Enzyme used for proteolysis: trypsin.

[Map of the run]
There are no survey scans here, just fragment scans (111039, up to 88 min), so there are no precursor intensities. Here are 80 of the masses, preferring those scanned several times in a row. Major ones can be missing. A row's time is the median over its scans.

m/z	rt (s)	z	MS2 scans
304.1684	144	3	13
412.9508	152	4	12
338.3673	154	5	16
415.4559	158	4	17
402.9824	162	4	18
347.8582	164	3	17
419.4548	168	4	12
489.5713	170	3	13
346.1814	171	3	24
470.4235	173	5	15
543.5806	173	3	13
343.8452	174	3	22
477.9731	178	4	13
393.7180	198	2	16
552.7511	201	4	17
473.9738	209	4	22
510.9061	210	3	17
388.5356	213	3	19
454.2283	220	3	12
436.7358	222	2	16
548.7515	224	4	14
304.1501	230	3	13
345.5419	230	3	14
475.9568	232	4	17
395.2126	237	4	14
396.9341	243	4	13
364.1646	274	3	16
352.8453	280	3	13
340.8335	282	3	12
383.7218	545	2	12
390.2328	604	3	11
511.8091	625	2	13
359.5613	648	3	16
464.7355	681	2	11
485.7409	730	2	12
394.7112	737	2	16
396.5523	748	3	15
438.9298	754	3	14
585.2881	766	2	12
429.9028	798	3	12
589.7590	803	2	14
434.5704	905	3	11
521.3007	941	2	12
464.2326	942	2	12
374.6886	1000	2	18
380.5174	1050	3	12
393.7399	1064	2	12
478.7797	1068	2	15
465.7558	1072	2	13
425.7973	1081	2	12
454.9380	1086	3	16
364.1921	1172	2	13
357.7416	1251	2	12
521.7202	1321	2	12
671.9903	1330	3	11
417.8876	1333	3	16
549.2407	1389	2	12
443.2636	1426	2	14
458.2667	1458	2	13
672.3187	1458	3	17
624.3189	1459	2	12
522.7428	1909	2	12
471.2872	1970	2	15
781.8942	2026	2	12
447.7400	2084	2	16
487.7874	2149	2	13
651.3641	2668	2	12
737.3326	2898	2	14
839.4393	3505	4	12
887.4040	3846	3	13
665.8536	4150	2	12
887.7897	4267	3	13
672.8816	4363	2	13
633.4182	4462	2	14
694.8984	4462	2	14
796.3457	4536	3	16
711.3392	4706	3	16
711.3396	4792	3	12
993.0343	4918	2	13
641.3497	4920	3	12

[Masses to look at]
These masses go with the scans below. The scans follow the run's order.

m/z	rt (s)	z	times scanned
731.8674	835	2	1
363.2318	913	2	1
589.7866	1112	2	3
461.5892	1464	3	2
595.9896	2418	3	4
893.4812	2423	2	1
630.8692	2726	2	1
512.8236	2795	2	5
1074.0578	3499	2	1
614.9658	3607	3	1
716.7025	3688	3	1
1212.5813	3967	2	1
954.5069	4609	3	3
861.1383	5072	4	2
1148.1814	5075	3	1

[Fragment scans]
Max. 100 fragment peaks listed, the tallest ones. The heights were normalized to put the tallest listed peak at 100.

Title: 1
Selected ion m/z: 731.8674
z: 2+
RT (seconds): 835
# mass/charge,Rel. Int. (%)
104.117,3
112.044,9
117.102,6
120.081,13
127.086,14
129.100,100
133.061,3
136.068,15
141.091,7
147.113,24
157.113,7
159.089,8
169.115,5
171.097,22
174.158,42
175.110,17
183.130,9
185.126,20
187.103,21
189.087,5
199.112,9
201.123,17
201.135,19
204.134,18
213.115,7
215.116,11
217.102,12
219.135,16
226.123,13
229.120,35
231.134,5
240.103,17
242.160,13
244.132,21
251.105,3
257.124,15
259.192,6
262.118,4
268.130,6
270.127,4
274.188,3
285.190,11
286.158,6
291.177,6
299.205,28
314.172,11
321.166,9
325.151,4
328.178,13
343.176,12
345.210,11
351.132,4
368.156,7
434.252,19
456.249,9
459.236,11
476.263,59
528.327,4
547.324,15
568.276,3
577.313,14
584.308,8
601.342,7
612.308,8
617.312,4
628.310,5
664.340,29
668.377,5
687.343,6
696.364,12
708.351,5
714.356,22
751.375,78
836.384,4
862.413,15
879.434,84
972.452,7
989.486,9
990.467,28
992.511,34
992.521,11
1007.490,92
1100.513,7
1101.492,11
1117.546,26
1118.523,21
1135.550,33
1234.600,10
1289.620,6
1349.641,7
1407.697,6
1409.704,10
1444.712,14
Candidate: unidentified

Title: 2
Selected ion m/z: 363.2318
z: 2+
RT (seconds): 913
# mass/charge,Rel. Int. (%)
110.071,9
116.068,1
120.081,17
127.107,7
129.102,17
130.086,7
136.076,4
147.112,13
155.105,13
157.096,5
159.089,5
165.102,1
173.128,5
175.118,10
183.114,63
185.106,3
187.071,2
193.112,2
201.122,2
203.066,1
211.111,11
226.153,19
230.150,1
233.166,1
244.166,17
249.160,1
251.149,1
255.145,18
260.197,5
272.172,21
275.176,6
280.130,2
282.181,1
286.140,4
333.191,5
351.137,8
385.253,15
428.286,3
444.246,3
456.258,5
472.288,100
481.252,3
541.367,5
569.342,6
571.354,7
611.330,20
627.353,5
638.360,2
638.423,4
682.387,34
Candidate: SPIALPK
Estimated confidence: fairly high, 90%
Not ruled out: none close
Interpreted peaks: {"147.112": "y1", "244.166": "y2", "428.286": "y4", "541.367": "y5", "638.423": "y6", "129.102": "y1-H2O", "130.086": "y1-NH3", "226.153": "y2-H2O", "157.096": "a2"}

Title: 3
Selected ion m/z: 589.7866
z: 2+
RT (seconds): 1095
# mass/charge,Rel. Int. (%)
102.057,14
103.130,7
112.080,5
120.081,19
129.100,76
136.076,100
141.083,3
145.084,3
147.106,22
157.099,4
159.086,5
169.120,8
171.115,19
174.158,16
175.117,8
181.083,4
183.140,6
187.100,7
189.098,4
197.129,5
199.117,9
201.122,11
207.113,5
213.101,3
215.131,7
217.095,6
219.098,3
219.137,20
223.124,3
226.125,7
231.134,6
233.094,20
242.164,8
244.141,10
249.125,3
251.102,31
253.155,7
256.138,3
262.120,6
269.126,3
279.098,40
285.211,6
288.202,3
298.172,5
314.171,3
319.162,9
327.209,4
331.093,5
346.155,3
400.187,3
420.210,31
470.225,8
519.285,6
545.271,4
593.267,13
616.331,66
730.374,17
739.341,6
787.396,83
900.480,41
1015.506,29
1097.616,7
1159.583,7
Candidate: YDIGNPVTGDK
Estimated confidence: high, 99%
Not ruled out: none close
Interpreted peaks: {"319.162": "y3", "420.210": "y4", "616.331": "y6", "730.374": "y7", "787.396": "y8", "900.480": "y9", "1015.506": "y10", "279.098": "b2", "251.102": "a2", "197.129": "internal-PV", "201.122": "internal-VT", "269.126": "internal-GNP", "470.225": "internal-PVTGD", "136.076": "imm Y"}

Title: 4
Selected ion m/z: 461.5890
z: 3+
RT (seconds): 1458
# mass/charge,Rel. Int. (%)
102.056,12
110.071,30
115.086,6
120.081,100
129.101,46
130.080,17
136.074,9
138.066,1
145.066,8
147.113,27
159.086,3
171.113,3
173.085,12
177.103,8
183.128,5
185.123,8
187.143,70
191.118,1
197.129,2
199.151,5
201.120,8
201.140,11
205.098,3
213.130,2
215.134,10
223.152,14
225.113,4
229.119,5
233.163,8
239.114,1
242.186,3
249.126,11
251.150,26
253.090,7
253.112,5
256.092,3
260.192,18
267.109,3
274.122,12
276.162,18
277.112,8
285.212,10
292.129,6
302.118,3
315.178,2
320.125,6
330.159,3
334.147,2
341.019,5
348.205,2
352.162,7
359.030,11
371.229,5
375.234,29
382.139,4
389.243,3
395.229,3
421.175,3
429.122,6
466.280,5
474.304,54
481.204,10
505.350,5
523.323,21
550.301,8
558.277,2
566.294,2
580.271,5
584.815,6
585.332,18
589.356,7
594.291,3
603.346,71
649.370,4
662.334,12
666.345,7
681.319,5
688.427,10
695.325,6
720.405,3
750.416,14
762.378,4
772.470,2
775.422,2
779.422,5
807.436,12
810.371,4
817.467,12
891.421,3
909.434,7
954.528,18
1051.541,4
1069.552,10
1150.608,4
Candidate: TLVDHEVTVELK
Estimated confidence: high, 99%
Not ruled out: none close
Interpreted peaks: {"147.113": "y1", "260.192": "y2", "389.243": "y3", "589.356": "y5", "688.427": "y6", "817.467": "y7", "954.528": "y8", "1069.552": "y9", "584.815": "y10(2+)", "566.294": "b5", "129.101": "y1-H2O", "242.186": "y2-H2O", "371.229": "y3-H2O", "1051.541": "y9-H2O", "1150.608": "y10-H2O", "197.129": "b2-H2O", "187.143": "a2", "352.162": "internal-VDH", "382.139": "internal-DHE", "481.204": "internal-VDHE", "102.056": "imm E", "110.071": "imm H"}

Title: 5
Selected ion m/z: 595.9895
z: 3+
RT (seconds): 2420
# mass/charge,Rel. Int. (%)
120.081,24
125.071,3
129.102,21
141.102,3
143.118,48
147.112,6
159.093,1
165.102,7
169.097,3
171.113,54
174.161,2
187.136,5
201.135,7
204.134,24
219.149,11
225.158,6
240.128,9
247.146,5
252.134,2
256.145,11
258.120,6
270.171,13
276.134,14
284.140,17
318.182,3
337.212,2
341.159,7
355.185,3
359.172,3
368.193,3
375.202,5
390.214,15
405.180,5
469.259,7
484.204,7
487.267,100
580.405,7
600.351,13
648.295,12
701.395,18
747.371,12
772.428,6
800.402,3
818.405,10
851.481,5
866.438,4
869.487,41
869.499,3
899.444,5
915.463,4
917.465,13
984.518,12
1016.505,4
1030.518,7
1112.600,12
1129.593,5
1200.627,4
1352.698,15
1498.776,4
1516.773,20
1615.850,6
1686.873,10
Candidate: VAVFQEKDPATLPWGK
Estimated confidence: high, 99%
Not ruled out: none close
Interpreted peaks: {"147.112": "y1", "204.134": "y2", "390.214": "y3", "487.267": "y4", "600.351": "y5", "701.395": "y6", "772.428": "y7", "869.487": "y8", "984.518": "y9", "1112.600": "y10", "1516.773": "y13", "1615.850": "y14", "1686.873": "y15", "171.113": "b2", "917.465": "b8", "129.102": "y1-H2O", "469.259": "y4-H2O", "851.481": "y8-H2O", "1352.698": "y12-NH3", "1498.776": "y13-H2O", "143.118": "a2", "141.102": "internal-PA-CO", "169.097": "internal-PA", "219.149": "internal-VF-CO", "247.146": "internal-VF", "256.145": "internal-PW-CO", "276.134": "internal-FQ", "284.140": "internal-PW", "318.182": "internal-AVF", "341.159": "internal-PWG", "375.202": "internal-VFQ", "405.180": "internal-FQE", "120.081": "imm F", "159.093": "imm W"}

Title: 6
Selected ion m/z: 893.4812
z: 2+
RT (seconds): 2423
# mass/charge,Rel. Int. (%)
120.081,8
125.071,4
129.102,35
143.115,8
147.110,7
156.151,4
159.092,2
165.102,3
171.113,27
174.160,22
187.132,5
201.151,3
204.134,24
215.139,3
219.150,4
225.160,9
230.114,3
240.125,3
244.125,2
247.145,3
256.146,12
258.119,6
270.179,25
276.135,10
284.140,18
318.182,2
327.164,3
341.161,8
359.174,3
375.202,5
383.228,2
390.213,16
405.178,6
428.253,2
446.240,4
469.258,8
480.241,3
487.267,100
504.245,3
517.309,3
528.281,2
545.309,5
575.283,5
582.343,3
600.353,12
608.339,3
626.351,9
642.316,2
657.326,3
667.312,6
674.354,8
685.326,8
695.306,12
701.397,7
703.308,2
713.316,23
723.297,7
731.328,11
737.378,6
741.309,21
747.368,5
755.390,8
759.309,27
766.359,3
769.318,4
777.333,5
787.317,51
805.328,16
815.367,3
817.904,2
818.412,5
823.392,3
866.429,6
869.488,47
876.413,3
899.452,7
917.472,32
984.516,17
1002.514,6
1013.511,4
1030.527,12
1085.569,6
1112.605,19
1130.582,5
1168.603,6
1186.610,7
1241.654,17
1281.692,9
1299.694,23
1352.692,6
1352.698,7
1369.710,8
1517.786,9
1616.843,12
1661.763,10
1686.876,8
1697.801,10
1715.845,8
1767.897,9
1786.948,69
The same neutral mass as scan 5, in a different charge state and at about the same time. The peaks in common include that scan's y3, y4, y5, y6, y8, y9, y10 and y15.
Candidate: VAVFQEKDPATLPWGK
Estimated confidence: high, 99%
Not ruled out: none close
Interpreted peaks: {"204.134": "y2", "390.213": "y3", "487.267": "y4", "600.353": "y5", "701.397": "y6", "869.488": "y8", "984.516": "y9", "1112.605": "y10", "1241.654": "y11", "1369.710": "y12", "1686.876": "y15", "171.113": "b2", "270.179": "b3", "545.309": "b5", "674.354": "b6", "917.472": "b8", "1085.569": "b10", "1186.610": "b11", "1299.694": "b12", "129.102": "y1-H2O", "469.258": "y4-H2O", "1352.692": "y12-NH3", "528.281": "b5-NH3", "657.326": "b6-NH3", "1168.603": "b11-H2O", "1281.692": "b12-H2O", "143.115": "a2", "215.139": "internal-TL", "219.150": "internal-VF-CO", "247.145": "internal-VF", "256.146": "internal-PW-CO", "276.135": "internal-FQ", "284.140": "internal-PW", "318.182": "internal-AVF", "341.161": "internal-PWG", "375.202": "internal-VFQ", "383.228": "internal-PATL", "405.178": "internal-FQE", "446.240": "internal-AVFQ", "504.245": "internal-VFQE", "120.081": "imm F", "159.092": "imm W"}

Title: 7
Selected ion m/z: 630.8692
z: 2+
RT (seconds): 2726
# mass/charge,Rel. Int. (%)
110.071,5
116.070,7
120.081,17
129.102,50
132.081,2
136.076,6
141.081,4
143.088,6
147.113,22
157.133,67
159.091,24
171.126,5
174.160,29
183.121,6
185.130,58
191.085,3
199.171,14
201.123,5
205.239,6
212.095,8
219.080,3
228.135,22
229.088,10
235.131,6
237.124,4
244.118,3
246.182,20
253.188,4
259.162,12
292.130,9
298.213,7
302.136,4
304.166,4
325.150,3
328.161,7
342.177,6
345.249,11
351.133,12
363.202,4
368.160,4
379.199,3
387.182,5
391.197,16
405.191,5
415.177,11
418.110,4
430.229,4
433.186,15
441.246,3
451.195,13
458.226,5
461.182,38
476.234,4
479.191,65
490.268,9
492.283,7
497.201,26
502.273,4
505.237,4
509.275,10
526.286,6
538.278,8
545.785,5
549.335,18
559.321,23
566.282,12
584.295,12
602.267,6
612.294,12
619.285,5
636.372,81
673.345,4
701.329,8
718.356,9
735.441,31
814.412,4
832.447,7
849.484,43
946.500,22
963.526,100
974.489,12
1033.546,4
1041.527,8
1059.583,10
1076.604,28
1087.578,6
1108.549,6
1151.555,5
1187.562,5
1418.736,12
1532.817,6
Candidate: ALINNVSGFVVK
Estimated confidence: high, 99%
Not ruled out: none close
Interpreted peaks: {"147.113": "y1", "246.182": "y2", "345.249": "y3", "549.335": "y5", "636.372": "y6", "735.441": "y7", "849.484": "y8", "963.526": "y9", "1076.604": "y10", "185.130": "b2", "298.213": "b3", "129.102": "y1-H2O", "946.500": "y9-NH3", "1059.583": "y10-NH3", "509.275": "b5-NH3", "157.133": "a2", "228.135": "internal-IN", "292.130": "internal-SGF", "304.166": "internal-GFV", "328.161": "internal-NNV", "342.177": "internal-INN", "391.197": "internal-VSGF", "441.246": "internal-INNV", "120.081": "imm F"}

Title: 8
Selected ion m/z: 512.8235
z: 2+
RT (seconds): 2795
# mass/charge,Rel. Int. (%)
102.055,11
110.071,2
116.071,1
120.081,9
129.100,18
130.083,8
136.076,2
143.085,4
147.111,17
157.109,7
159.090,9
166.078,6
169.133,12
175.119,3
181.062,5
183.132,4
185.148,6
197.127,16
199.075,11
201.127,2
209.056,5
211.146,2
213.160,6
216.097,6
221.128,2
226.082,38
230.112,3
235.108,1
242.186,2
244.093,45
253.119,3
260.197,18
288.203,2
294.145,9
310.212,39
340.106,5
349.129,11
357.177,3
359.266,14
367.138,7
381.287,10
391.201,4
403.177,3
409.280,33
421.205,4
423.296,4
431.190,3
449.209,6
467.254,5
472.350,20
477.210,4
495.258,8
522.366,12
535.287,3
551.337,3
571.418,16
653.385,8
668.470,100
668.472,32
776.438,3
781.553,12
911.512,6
Candidate: ENLPVLVLK
Estimated confidence: high, 99%
Not ruled out: none close
Interpreted peaks: {"147.111": "y1", "260.197": "y2", "359.266": "y3", "472.350": "y4", "571.418": "y5", "668.470": "y6", "781.553": "y7", "244.093": "b2", "357.177": "b3", "242.186": "y2-H2O", "226.082": "b2-H2O", "535.287": "b5-H2O", "102.055": "a1", "216.097": "a2", "169.133": "internal-PV-CO", "197.127": "internal-PV", "211.146": "internal-LP", "213.160": "internal-VL", "310.212": "internal-LPV", "409.280": "internal-PVLV", "423.296": "internal-LPVL", "522.366": "internal-PVLVL"}

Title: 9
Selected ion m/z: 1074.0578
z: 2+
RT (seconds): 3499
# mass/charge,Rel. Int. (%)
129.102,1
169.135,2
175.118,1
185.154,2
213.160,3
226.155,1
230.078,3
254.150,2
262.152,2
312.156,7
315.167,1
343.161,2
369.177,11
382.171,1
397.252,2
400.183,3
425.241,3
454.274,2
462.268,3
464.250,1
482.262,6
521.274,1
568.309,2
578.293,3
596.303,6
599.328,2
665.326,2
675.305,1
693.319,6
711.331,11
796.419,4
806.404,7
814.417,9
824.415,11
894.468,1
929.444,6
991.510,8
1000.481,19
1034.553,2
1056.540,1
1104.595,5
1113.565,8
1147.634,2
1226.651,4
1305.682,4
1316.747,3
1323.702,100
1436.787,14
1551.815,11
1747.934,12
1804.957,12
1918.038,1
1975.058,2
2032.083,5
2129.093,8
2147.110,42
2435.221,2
Candidate: DGGLGPVDIPLIADTNHSLSR
Estimated confidence: high, 99%
Not ruled out: none close
Interpreted peaks: {"175.118": "y1", "262.152": "y2", "462.268": "y4", "599.328": "y5", "814.417": "y7", "929.444": "y8", "1000.481": "y9", "1113.565": "y10", "1226.651": "y11", "1323.702": "y12", "1436.787": "y13", "1551.815": "y14", "1747.934": "y16", "1804.957": "y17", "1918.038": "y18", "1975.058": "y19", "2032.083": "y20", "230.078": "b3", "343.161": "b4", "400.183": "b5", "596.303": "b7", "711.331": "b8", "824.415": "b9", "1034.553": "b11", "1147.634": "b12", "1305.682": "y12-H2O", "894.468": "y17-NH3(2+)", "382.171": "b5-H2O", "578.293": "b7-H2O", "693.319": "b8-H2O", "806.404": "b9-H2O", "315.167": "a4", "568.309": "a7", "796.419": "a9", "2147.110": "p", "254.150": "internal-GPV", "312.156": "internal-PVD", "369.177": "internal-GPVD", "425.241": "internal-PVDI"}

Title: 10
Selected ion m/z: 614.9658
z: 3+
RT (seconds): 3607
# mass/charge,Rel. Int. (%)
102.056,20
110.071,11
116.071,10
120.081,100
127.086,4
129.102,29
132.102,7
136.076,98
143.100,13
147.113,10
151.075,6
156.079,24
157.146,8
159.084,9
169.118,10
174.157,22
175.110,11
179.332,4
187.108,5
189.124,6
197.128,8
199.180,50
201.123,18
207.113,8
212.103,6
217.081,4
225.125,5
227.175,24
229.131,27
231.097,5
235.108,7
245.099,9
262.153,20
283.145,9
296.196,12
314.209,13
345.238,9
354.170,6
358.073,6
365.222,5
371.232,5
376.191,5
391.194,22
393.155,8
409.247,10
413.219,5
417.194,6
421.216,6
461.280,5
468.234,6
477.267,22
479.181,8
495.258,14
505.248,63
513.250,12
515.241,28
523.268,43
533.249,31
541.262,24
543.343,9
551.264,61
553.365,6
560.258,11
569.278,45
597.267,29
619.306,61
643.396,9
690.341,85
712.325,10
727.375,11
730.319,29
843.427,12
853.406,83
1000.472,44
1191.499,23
Candidate: LISGDEDLFYALDESR
Estimated confidence: high, 99%
Not ruled out: none close
Interpreted peaks: {"262.153": "y2", "391.194": "y3", "619.306": "y5", "690.341": "y6", "853.406": "y7", "1000.472": "y8", "227.175": "b2", "314.209": "b3", "371.232": "b4", "730.319": "b7", "245.099": "y4-NH3(2+)", "296.196": "b3-H2O", "712.325": "b7-H2O", "199.180": "a2", "201.123": "internal-IS", "207.113": "internal-YA-CO", "217.081": "internal-ES", "235.108": "internal-YA", "495.258": "internal-LFYA", "102.056": "imm E", "120.081": "imm F", "136.076": "imm Y"}

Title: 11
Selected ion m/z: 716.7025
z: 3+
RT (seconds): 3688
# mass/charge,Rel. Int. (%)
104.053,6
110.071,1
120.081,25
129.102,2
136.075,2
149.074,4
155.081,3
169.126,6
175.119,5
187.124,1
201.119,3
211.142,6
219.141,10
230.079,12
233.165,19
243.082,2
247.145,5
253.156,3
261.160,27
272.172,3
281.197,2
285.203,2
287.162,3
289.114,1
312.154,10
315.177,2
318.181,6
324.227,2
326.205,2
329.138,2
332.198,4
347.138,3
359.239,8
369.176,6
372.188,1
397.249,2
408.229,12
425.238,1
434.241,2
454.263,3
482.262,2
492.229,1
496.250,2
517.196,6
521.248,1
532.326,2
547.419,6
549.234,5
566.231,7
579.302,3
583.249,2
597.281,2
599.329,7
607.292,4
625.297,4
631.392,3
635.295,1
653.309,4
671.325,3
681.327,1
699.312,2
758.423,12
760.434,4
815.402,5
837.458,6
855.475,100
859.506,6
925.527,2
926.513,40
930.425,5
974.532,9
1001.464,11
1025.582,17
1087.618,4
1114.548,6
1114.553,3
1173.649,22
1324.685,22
Compared with scan 9, this peptide measures about 0.98 Da heavier. Recurring here: that scan's b3, y1 and y5. Moved by the same mass: that scan's y7 to 815.402, y8 to 930.425, y9 to 1001.464, y10 to 1114.548, y12 to 1324.685.
Candidate: DGGLGPVDIPLIADTN(deam)HSLSR
Estimated confidence: fairly high, 85%
Not ruled out: none close
Interpreted peaks: {"175.119": "y1", "599.329": "y5", "815.402": "y7", "930.425": "y8", "1001.464": "y9", "1114.548": "y10", "1324.685": "y12", "230.079": "b3", "492.229": "y9-H2O(2+)", "110.071": "imm H"}

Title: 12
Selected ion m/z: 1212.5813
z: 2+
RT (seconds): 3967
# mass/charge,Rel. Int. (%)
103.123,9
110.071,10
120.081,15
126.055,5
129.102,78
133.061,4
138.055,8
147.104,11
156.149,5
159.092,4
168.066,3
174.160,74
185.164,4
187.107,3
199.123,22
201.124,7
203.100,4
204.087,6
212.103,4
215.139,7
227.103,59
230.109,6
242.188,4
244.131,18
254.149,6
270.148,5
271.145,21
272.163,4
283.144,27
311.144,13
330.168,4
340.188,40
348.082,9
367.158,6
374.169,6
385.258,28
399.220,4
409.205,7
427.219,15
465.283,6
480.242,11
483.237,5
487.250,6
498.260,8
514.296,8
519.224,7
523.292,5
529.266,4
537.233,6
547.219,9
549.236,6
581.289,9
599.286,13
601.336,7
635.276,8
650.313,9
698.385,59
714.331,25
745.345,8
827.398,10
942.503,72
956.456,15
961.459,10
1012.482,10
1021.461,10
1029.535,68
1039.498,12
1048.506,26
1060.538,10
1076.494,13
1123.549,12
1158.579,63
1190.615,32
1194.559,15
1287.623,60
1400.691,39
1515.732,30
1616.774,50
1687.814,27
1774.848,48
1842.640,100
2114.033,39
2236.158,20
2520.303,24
Candidate: YFPELSATDLEESPFPSEPLR
Estimated confidence: high, 99%
Not ruled out: none close
Interpreted peaks: {"385.258": "y3", "514.296": "y4", "601.336": "y5", "698.385": "y6", "942.503": "y8", "1029.535": "y9", "1158.579": "y10", "1287.623": "y11", "1400.691": "y12", "1515.732": "y13", "1616.774": "y14", "1687.814": "y15", "1774.848": "y16", "2114.033": "y19", "311.144": "b2", "537.233": "b4", "650.313": "b5", "1048.506": "y19-H2O(2+)", "519.224": "b4-H2O", "283.144": "a2", "201.124": "internal-LS", "227.103": "internal-PE", "254.149": "internal-LSA-H2O", "272.163": "internal-LSA", "330.168": "internal-ELS", "340.188": "internal-PEL", "374.169": "internal-FPE", "427.219": "internal-PELS", "120.081": "imm F"}

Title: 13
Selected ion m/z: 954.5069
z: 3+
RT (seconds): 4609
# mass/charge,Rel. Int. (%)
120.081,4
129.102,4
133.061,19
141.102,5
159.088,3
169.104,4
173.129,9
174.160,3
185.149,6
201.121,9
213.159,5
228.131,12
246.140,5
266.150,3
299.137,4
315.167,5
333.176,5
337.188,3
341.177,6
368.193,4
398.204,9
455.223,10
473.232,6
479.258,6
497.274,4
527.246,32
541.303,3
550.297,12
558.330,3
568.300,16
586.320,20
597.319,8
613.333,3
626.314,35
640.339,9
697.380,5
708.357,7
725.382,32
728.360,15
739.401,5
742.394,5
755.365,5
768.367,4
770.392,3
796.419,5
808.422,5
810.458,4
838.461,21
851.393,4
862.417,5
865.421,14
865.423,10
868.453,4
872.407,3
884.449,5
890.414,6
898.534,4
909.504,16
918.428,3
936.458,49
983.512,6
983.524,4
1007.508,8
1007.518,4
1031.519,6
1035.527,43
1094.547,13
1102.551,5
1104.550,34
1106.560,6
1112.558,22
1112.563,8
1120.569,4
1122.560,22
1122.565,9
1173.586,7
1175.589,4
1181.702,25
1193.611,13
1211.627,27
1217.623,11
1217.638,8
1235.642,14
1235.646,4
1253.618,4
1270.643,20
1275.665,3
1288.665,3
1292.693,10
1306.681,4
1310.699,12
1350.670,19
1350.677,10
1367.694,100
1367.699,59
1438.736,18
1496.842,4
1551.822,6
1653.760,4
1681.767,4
Candidate: LNSASIPSNVEVVIAPPAAYLDHAVSLN
Estimated confidence: high, 99%
Not ruled out: none close
Interpreted peaks: {"133.061": "y1", "246.140": "y2", "333.176": "y3", "640.339": "y6", "755.365": "y7", "868.453": "y8", "1031.519": "y9", "1102.551": "y10", "1173.586": "y11", "1270.643": "y12", "1367.694": "y13", "1438.736": "y14", "1551.822": "y15", "228.131": "b2", "315.167": "b3", "473.232": "b5", "586.320": "b6", "770.392": "b8", "884.449": "b9", "983.512": "b10", "1112.558": "b11", "1211.627": "b12", "1310.699": "b13", "1253.618": "y12-NH3", "1350.670": "y13-NH3", "368.193": "b4-H2O", "455.223": "b5-H2O", "568.300": "b6-H2O", "1094.547": "b11-H2O", "1193.611": "b12-H2O", "1292.693": "b13-H2O", "266.150": "internal-APP", "299.137": "internal-PSN", "337.188": "internal-APPA", "398.204": "internal-PSNV", "527.246": "internal-PSNVE", "613.333": "internal-PPAAYL", "626.314": "internal-PSNVEV"}

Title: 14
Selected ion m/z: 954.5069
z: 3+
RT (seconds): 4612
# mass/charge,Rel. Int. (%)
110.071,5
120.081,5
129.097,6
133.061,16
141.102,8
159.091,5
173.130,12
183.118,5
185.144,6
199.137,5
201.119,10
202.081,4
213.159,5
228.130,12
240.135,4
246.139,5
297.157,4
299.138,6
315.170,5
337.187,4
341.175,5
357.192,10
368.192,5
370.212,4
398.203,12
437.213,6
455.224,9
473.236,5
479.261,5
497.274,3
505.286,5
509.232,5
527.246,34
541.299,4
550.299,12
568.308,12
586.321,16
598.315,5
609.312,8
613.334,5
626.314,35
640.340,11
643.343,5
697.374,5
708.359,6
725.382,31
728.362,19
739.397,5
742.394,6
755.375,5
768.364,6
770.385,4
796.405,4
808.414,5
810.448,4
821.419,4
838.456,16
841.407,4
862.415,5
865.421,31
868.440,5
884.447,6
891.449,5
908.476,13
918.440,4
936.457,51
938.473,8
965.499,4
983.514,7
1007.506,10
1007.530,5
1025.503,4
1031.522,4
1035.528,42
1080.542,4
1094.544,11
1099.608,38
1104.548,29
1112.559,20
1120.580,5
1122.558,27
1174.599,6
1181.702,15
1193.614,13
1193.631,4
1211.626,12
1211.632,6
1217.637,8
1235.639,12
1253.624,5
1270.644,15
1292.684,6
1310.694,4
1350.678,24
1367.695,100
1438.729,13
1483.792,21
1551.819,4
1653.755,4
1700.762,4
Same precursor as scan 13 and at about the same time. Recurring here: that scan's y1, y6, y7, y9, y12, y13, y14 and y15.
Candidate: LNSASIPSNVEVVIAPPAAYLDHAVSLN
Estimated confidence: high, 99%
Not ruled out: none close
Interpreted peaks: {"133.061": "y1", "640.340": "y6", "755.375": "y7", "1031.522": "y9", "1270.644": "y12", "1367.695": "y13", "1438.729": "y14", "1551.819": "y15", "315.170": "b3", "473.236": "b5", "586.321": "b6", "884.447": "b9", "983.514": "b10", "1112.559": "b11", "1211.626": "b12", "1310.694": "b13", "1253.624": "y12-NH3", "1350.678": "y13-NH3", "297.157": "b3-H2O", "368.192": "b4-H2O", "455.224": "b5-H2O", "568.308": "b6-H2O", "965.499": "b10-H2O", "1094.544": "b11-H2O", "1193.614": "b12-H2O", "1292.684": "b13-H2O", "240.135": "internal-PAA", "337.187": "internal-APPA", "398.203": "internal-PSNV", "437.213": "internal-LDHA", "527.246": "internal-PSNVE", "613.334": "internal-PPAAYL", "626.314": "internal-PSNVEV", "110.071": "imm H"}

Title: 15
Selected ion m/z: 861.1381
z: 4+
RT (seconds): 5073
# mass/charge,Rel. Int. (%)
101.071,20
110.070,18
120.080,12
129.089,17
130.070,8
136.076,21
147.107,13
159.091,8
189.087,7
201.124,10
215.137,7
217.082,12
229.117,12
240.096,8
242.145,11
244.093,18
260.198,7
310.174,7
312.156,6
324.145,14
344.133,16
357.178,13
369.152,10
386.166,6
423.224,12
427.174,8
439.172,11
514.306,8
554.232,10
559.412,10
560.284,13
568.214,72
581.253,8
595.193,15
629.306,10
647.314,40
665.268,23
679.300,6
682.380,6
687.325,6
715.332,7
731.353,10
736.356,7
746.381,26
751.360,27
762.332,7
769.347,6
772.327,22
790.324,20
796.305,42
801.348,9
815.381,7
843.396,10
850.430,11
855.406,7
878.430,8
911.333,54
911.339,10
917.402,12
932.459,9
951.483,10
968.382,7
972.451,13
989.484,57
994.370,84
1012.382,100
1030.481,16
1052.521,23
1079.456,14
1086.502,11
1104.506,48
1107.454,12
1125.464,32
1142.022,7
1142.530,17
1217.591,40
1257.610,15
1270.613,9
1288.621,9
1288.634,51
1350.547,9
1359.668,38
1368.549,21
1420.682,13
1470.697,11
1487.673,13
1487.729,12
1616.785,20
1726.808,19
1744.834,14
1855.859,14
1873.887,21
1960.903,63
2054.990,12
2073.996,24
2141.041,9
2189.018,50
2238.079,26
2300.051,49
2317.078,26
Candidate: HWDEPMDTLQDLSEQEQAALDGWVSHFEK
Estimated confidence: high, 99%
Not ruled out: none close
Interpreted peaks: {"423.224": "y3", "560.284": "y4", "647.314": "y5", "746.381": "y6", "932.459": "y7", "989.484": "y8", "1104.506": "y9", "1217.591": "y10", "1288.634": "y11", "1359.668": "y12", "1487.729": "y13", "1616.785": "y14", "1744.834": "y15", "1873.887": "y16", "1960.903": "y17", "2073.996": "y18", "2189.018": "y19", "2317.078": "y20", "324.145": "b2", "439.172": "b3", "568.214": "b4", "665.268": "b5", "796.305": "b6", "911.333": "b7", "1012.382": "b8", "1125.464": "b9", "1368.549": "b11", "130.070": "y2-NH3(2+)", "629.306": "y5-H2O", "972.451": "y8-NH3", "1086.502": "y9-H2O", "1270.613": "y11-H2O", "1470.697": "y13-NH3", "1726.808": "y15-H2O", "1855.859": "y16-H2O", "2300.051": "y20-NH3", "1257.610": "y22-NH3(2+)", "994.370": "b8-H2O", "1107.454": "b9-H2O", "554.232": "b9-H2O(2+)", "1350.547": "b11-H2O", "189.087": "internal-DT-CO", "201.124": "internal-LS", "215.137": "internal-TL", "217.082": "internal-DT", "229.117": "internal-DL", "244.093": "internal-QD", "357.178": "internal-LQD", "386.166": "internal-QEQ", "101.071": "imm Q", "110.070": "imm H", "120.080": "imm F", "159.091": "imm W"}

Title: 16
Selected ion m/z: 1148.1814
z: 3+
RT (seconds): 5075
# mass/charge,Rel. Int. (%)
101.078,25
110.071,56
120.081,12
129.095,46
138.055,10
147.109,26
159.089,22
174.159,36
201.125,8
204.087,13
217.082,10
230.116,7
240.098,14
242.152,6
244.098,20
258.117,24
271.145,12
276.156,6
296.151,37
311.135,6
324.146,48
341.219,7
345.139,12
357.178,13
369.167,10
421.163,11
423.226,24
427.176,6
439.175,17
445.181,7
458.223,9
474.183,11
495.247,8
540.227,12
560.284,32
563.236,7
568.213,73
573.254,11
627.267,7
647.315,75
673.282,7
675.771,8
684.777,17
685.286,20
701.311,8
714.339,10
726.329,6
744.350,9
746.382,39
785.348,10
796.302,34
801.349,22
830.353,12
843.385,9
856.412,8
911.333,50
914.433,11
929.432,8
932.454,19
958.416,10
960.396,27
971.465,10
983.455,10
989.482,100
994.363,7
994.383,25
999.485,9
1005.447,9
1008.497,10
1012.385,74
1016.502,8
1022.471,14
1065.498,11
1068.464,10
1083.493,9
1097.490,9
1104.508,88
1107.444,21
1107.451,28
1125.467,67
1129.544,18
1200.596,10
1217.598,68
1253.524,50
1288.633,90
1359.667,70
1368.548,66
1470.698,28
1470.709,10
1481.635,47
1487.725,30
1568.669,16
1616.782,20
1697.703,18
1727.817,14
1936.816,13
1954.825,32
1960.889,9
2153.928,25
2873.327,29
Candidate: HWDEPMDTLQDLSEQEQAALDGWVSHFEK with an M+1 precursor
Estimated confidence: high, 99%
Not ruled out: none close
Interpreted peaks: {"276.156": "y2", "423.226": "y3", "560.284": "y4", "647.315": "y5", "746.382": "y6", "932.454": "y7", "989.482": "y8", "495.247": "y8(2+)", "1104.508": "y9", "1217.598": "y10", "1288.633": "y11", "1359.667": "y12", "1487.725": "y13", "1616.782": "y14", "1960.889": "y17", "324.146": "b2", "439.175": "b3", "568.213": "b4", "796.302": "b6", "911.333": "b7", "1012.385": "b8", "1125.467": "b9", "563.236": "b9(2+)", "1253.524": "b10", "627.267": "b10(2+)", "1368.548": "b11", "684.777": "b11(2+)", "1481.635": "b12", "1568.669": "b13", "1697.703": "b14", "1954.825": "b16", "2153.928": "b18", "458.223": "y7-NH3(2+)", "971.465": "y8-H2O", "1470.698": "y13-NH3", "1727.817": "y15-NH3", "421.163": "b3-H2O", "994.363": "b8-H2O", "1107.451": "b9-H2O", "675.771": "b11-H2O(2+)", "1936.816": "b16-H2O", "1068.464": "b18-H2O(2+)", "296.151": "a2", "201.125": "internal-LS", "217.082": "internal-DT", "242.152": "internal-LQ", "345.139": "internal-SEQ", "357.178": "internal-LQD", "474.183": "internal-SEQE", "110.071": "imm H", "120.081": "imm F", "159.089": "imm W"}

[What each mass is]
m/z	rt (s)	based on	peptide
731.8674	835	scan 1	unassigned
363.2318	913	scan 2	SPIALPK
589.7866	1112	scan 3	YDIGNPVTGDK
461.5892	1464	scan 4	TLVDHEVTVELK
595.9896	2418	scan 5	VAVFQEKDPATLPWGK
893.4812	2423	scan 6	VAVFQEKDPATLPWGK
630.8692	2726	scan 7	ALINNVSGFVVK
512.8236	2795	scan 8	ENLPVLVLK
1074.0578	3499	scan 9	DGGLGPVDIPLIADTNHSLSR
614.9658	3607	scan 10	LISGDEDLFYALDESR
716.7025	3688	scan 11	DGGLGPVDIPLIADTN(deam)HSLSR
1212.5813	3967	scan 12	YFPELSATDLEESPFPSEPLR
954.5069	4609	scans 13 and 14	LNSASIPSNVEVVIAPPAAYLDHAVSLN
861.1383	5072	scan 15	HWDEPMDTLQDLSEQEQAALDGWVSHFEK
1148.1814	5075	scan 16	HWDEPMDTLQDLSEQEQAALDGWVSHFEK with an M+1 precursor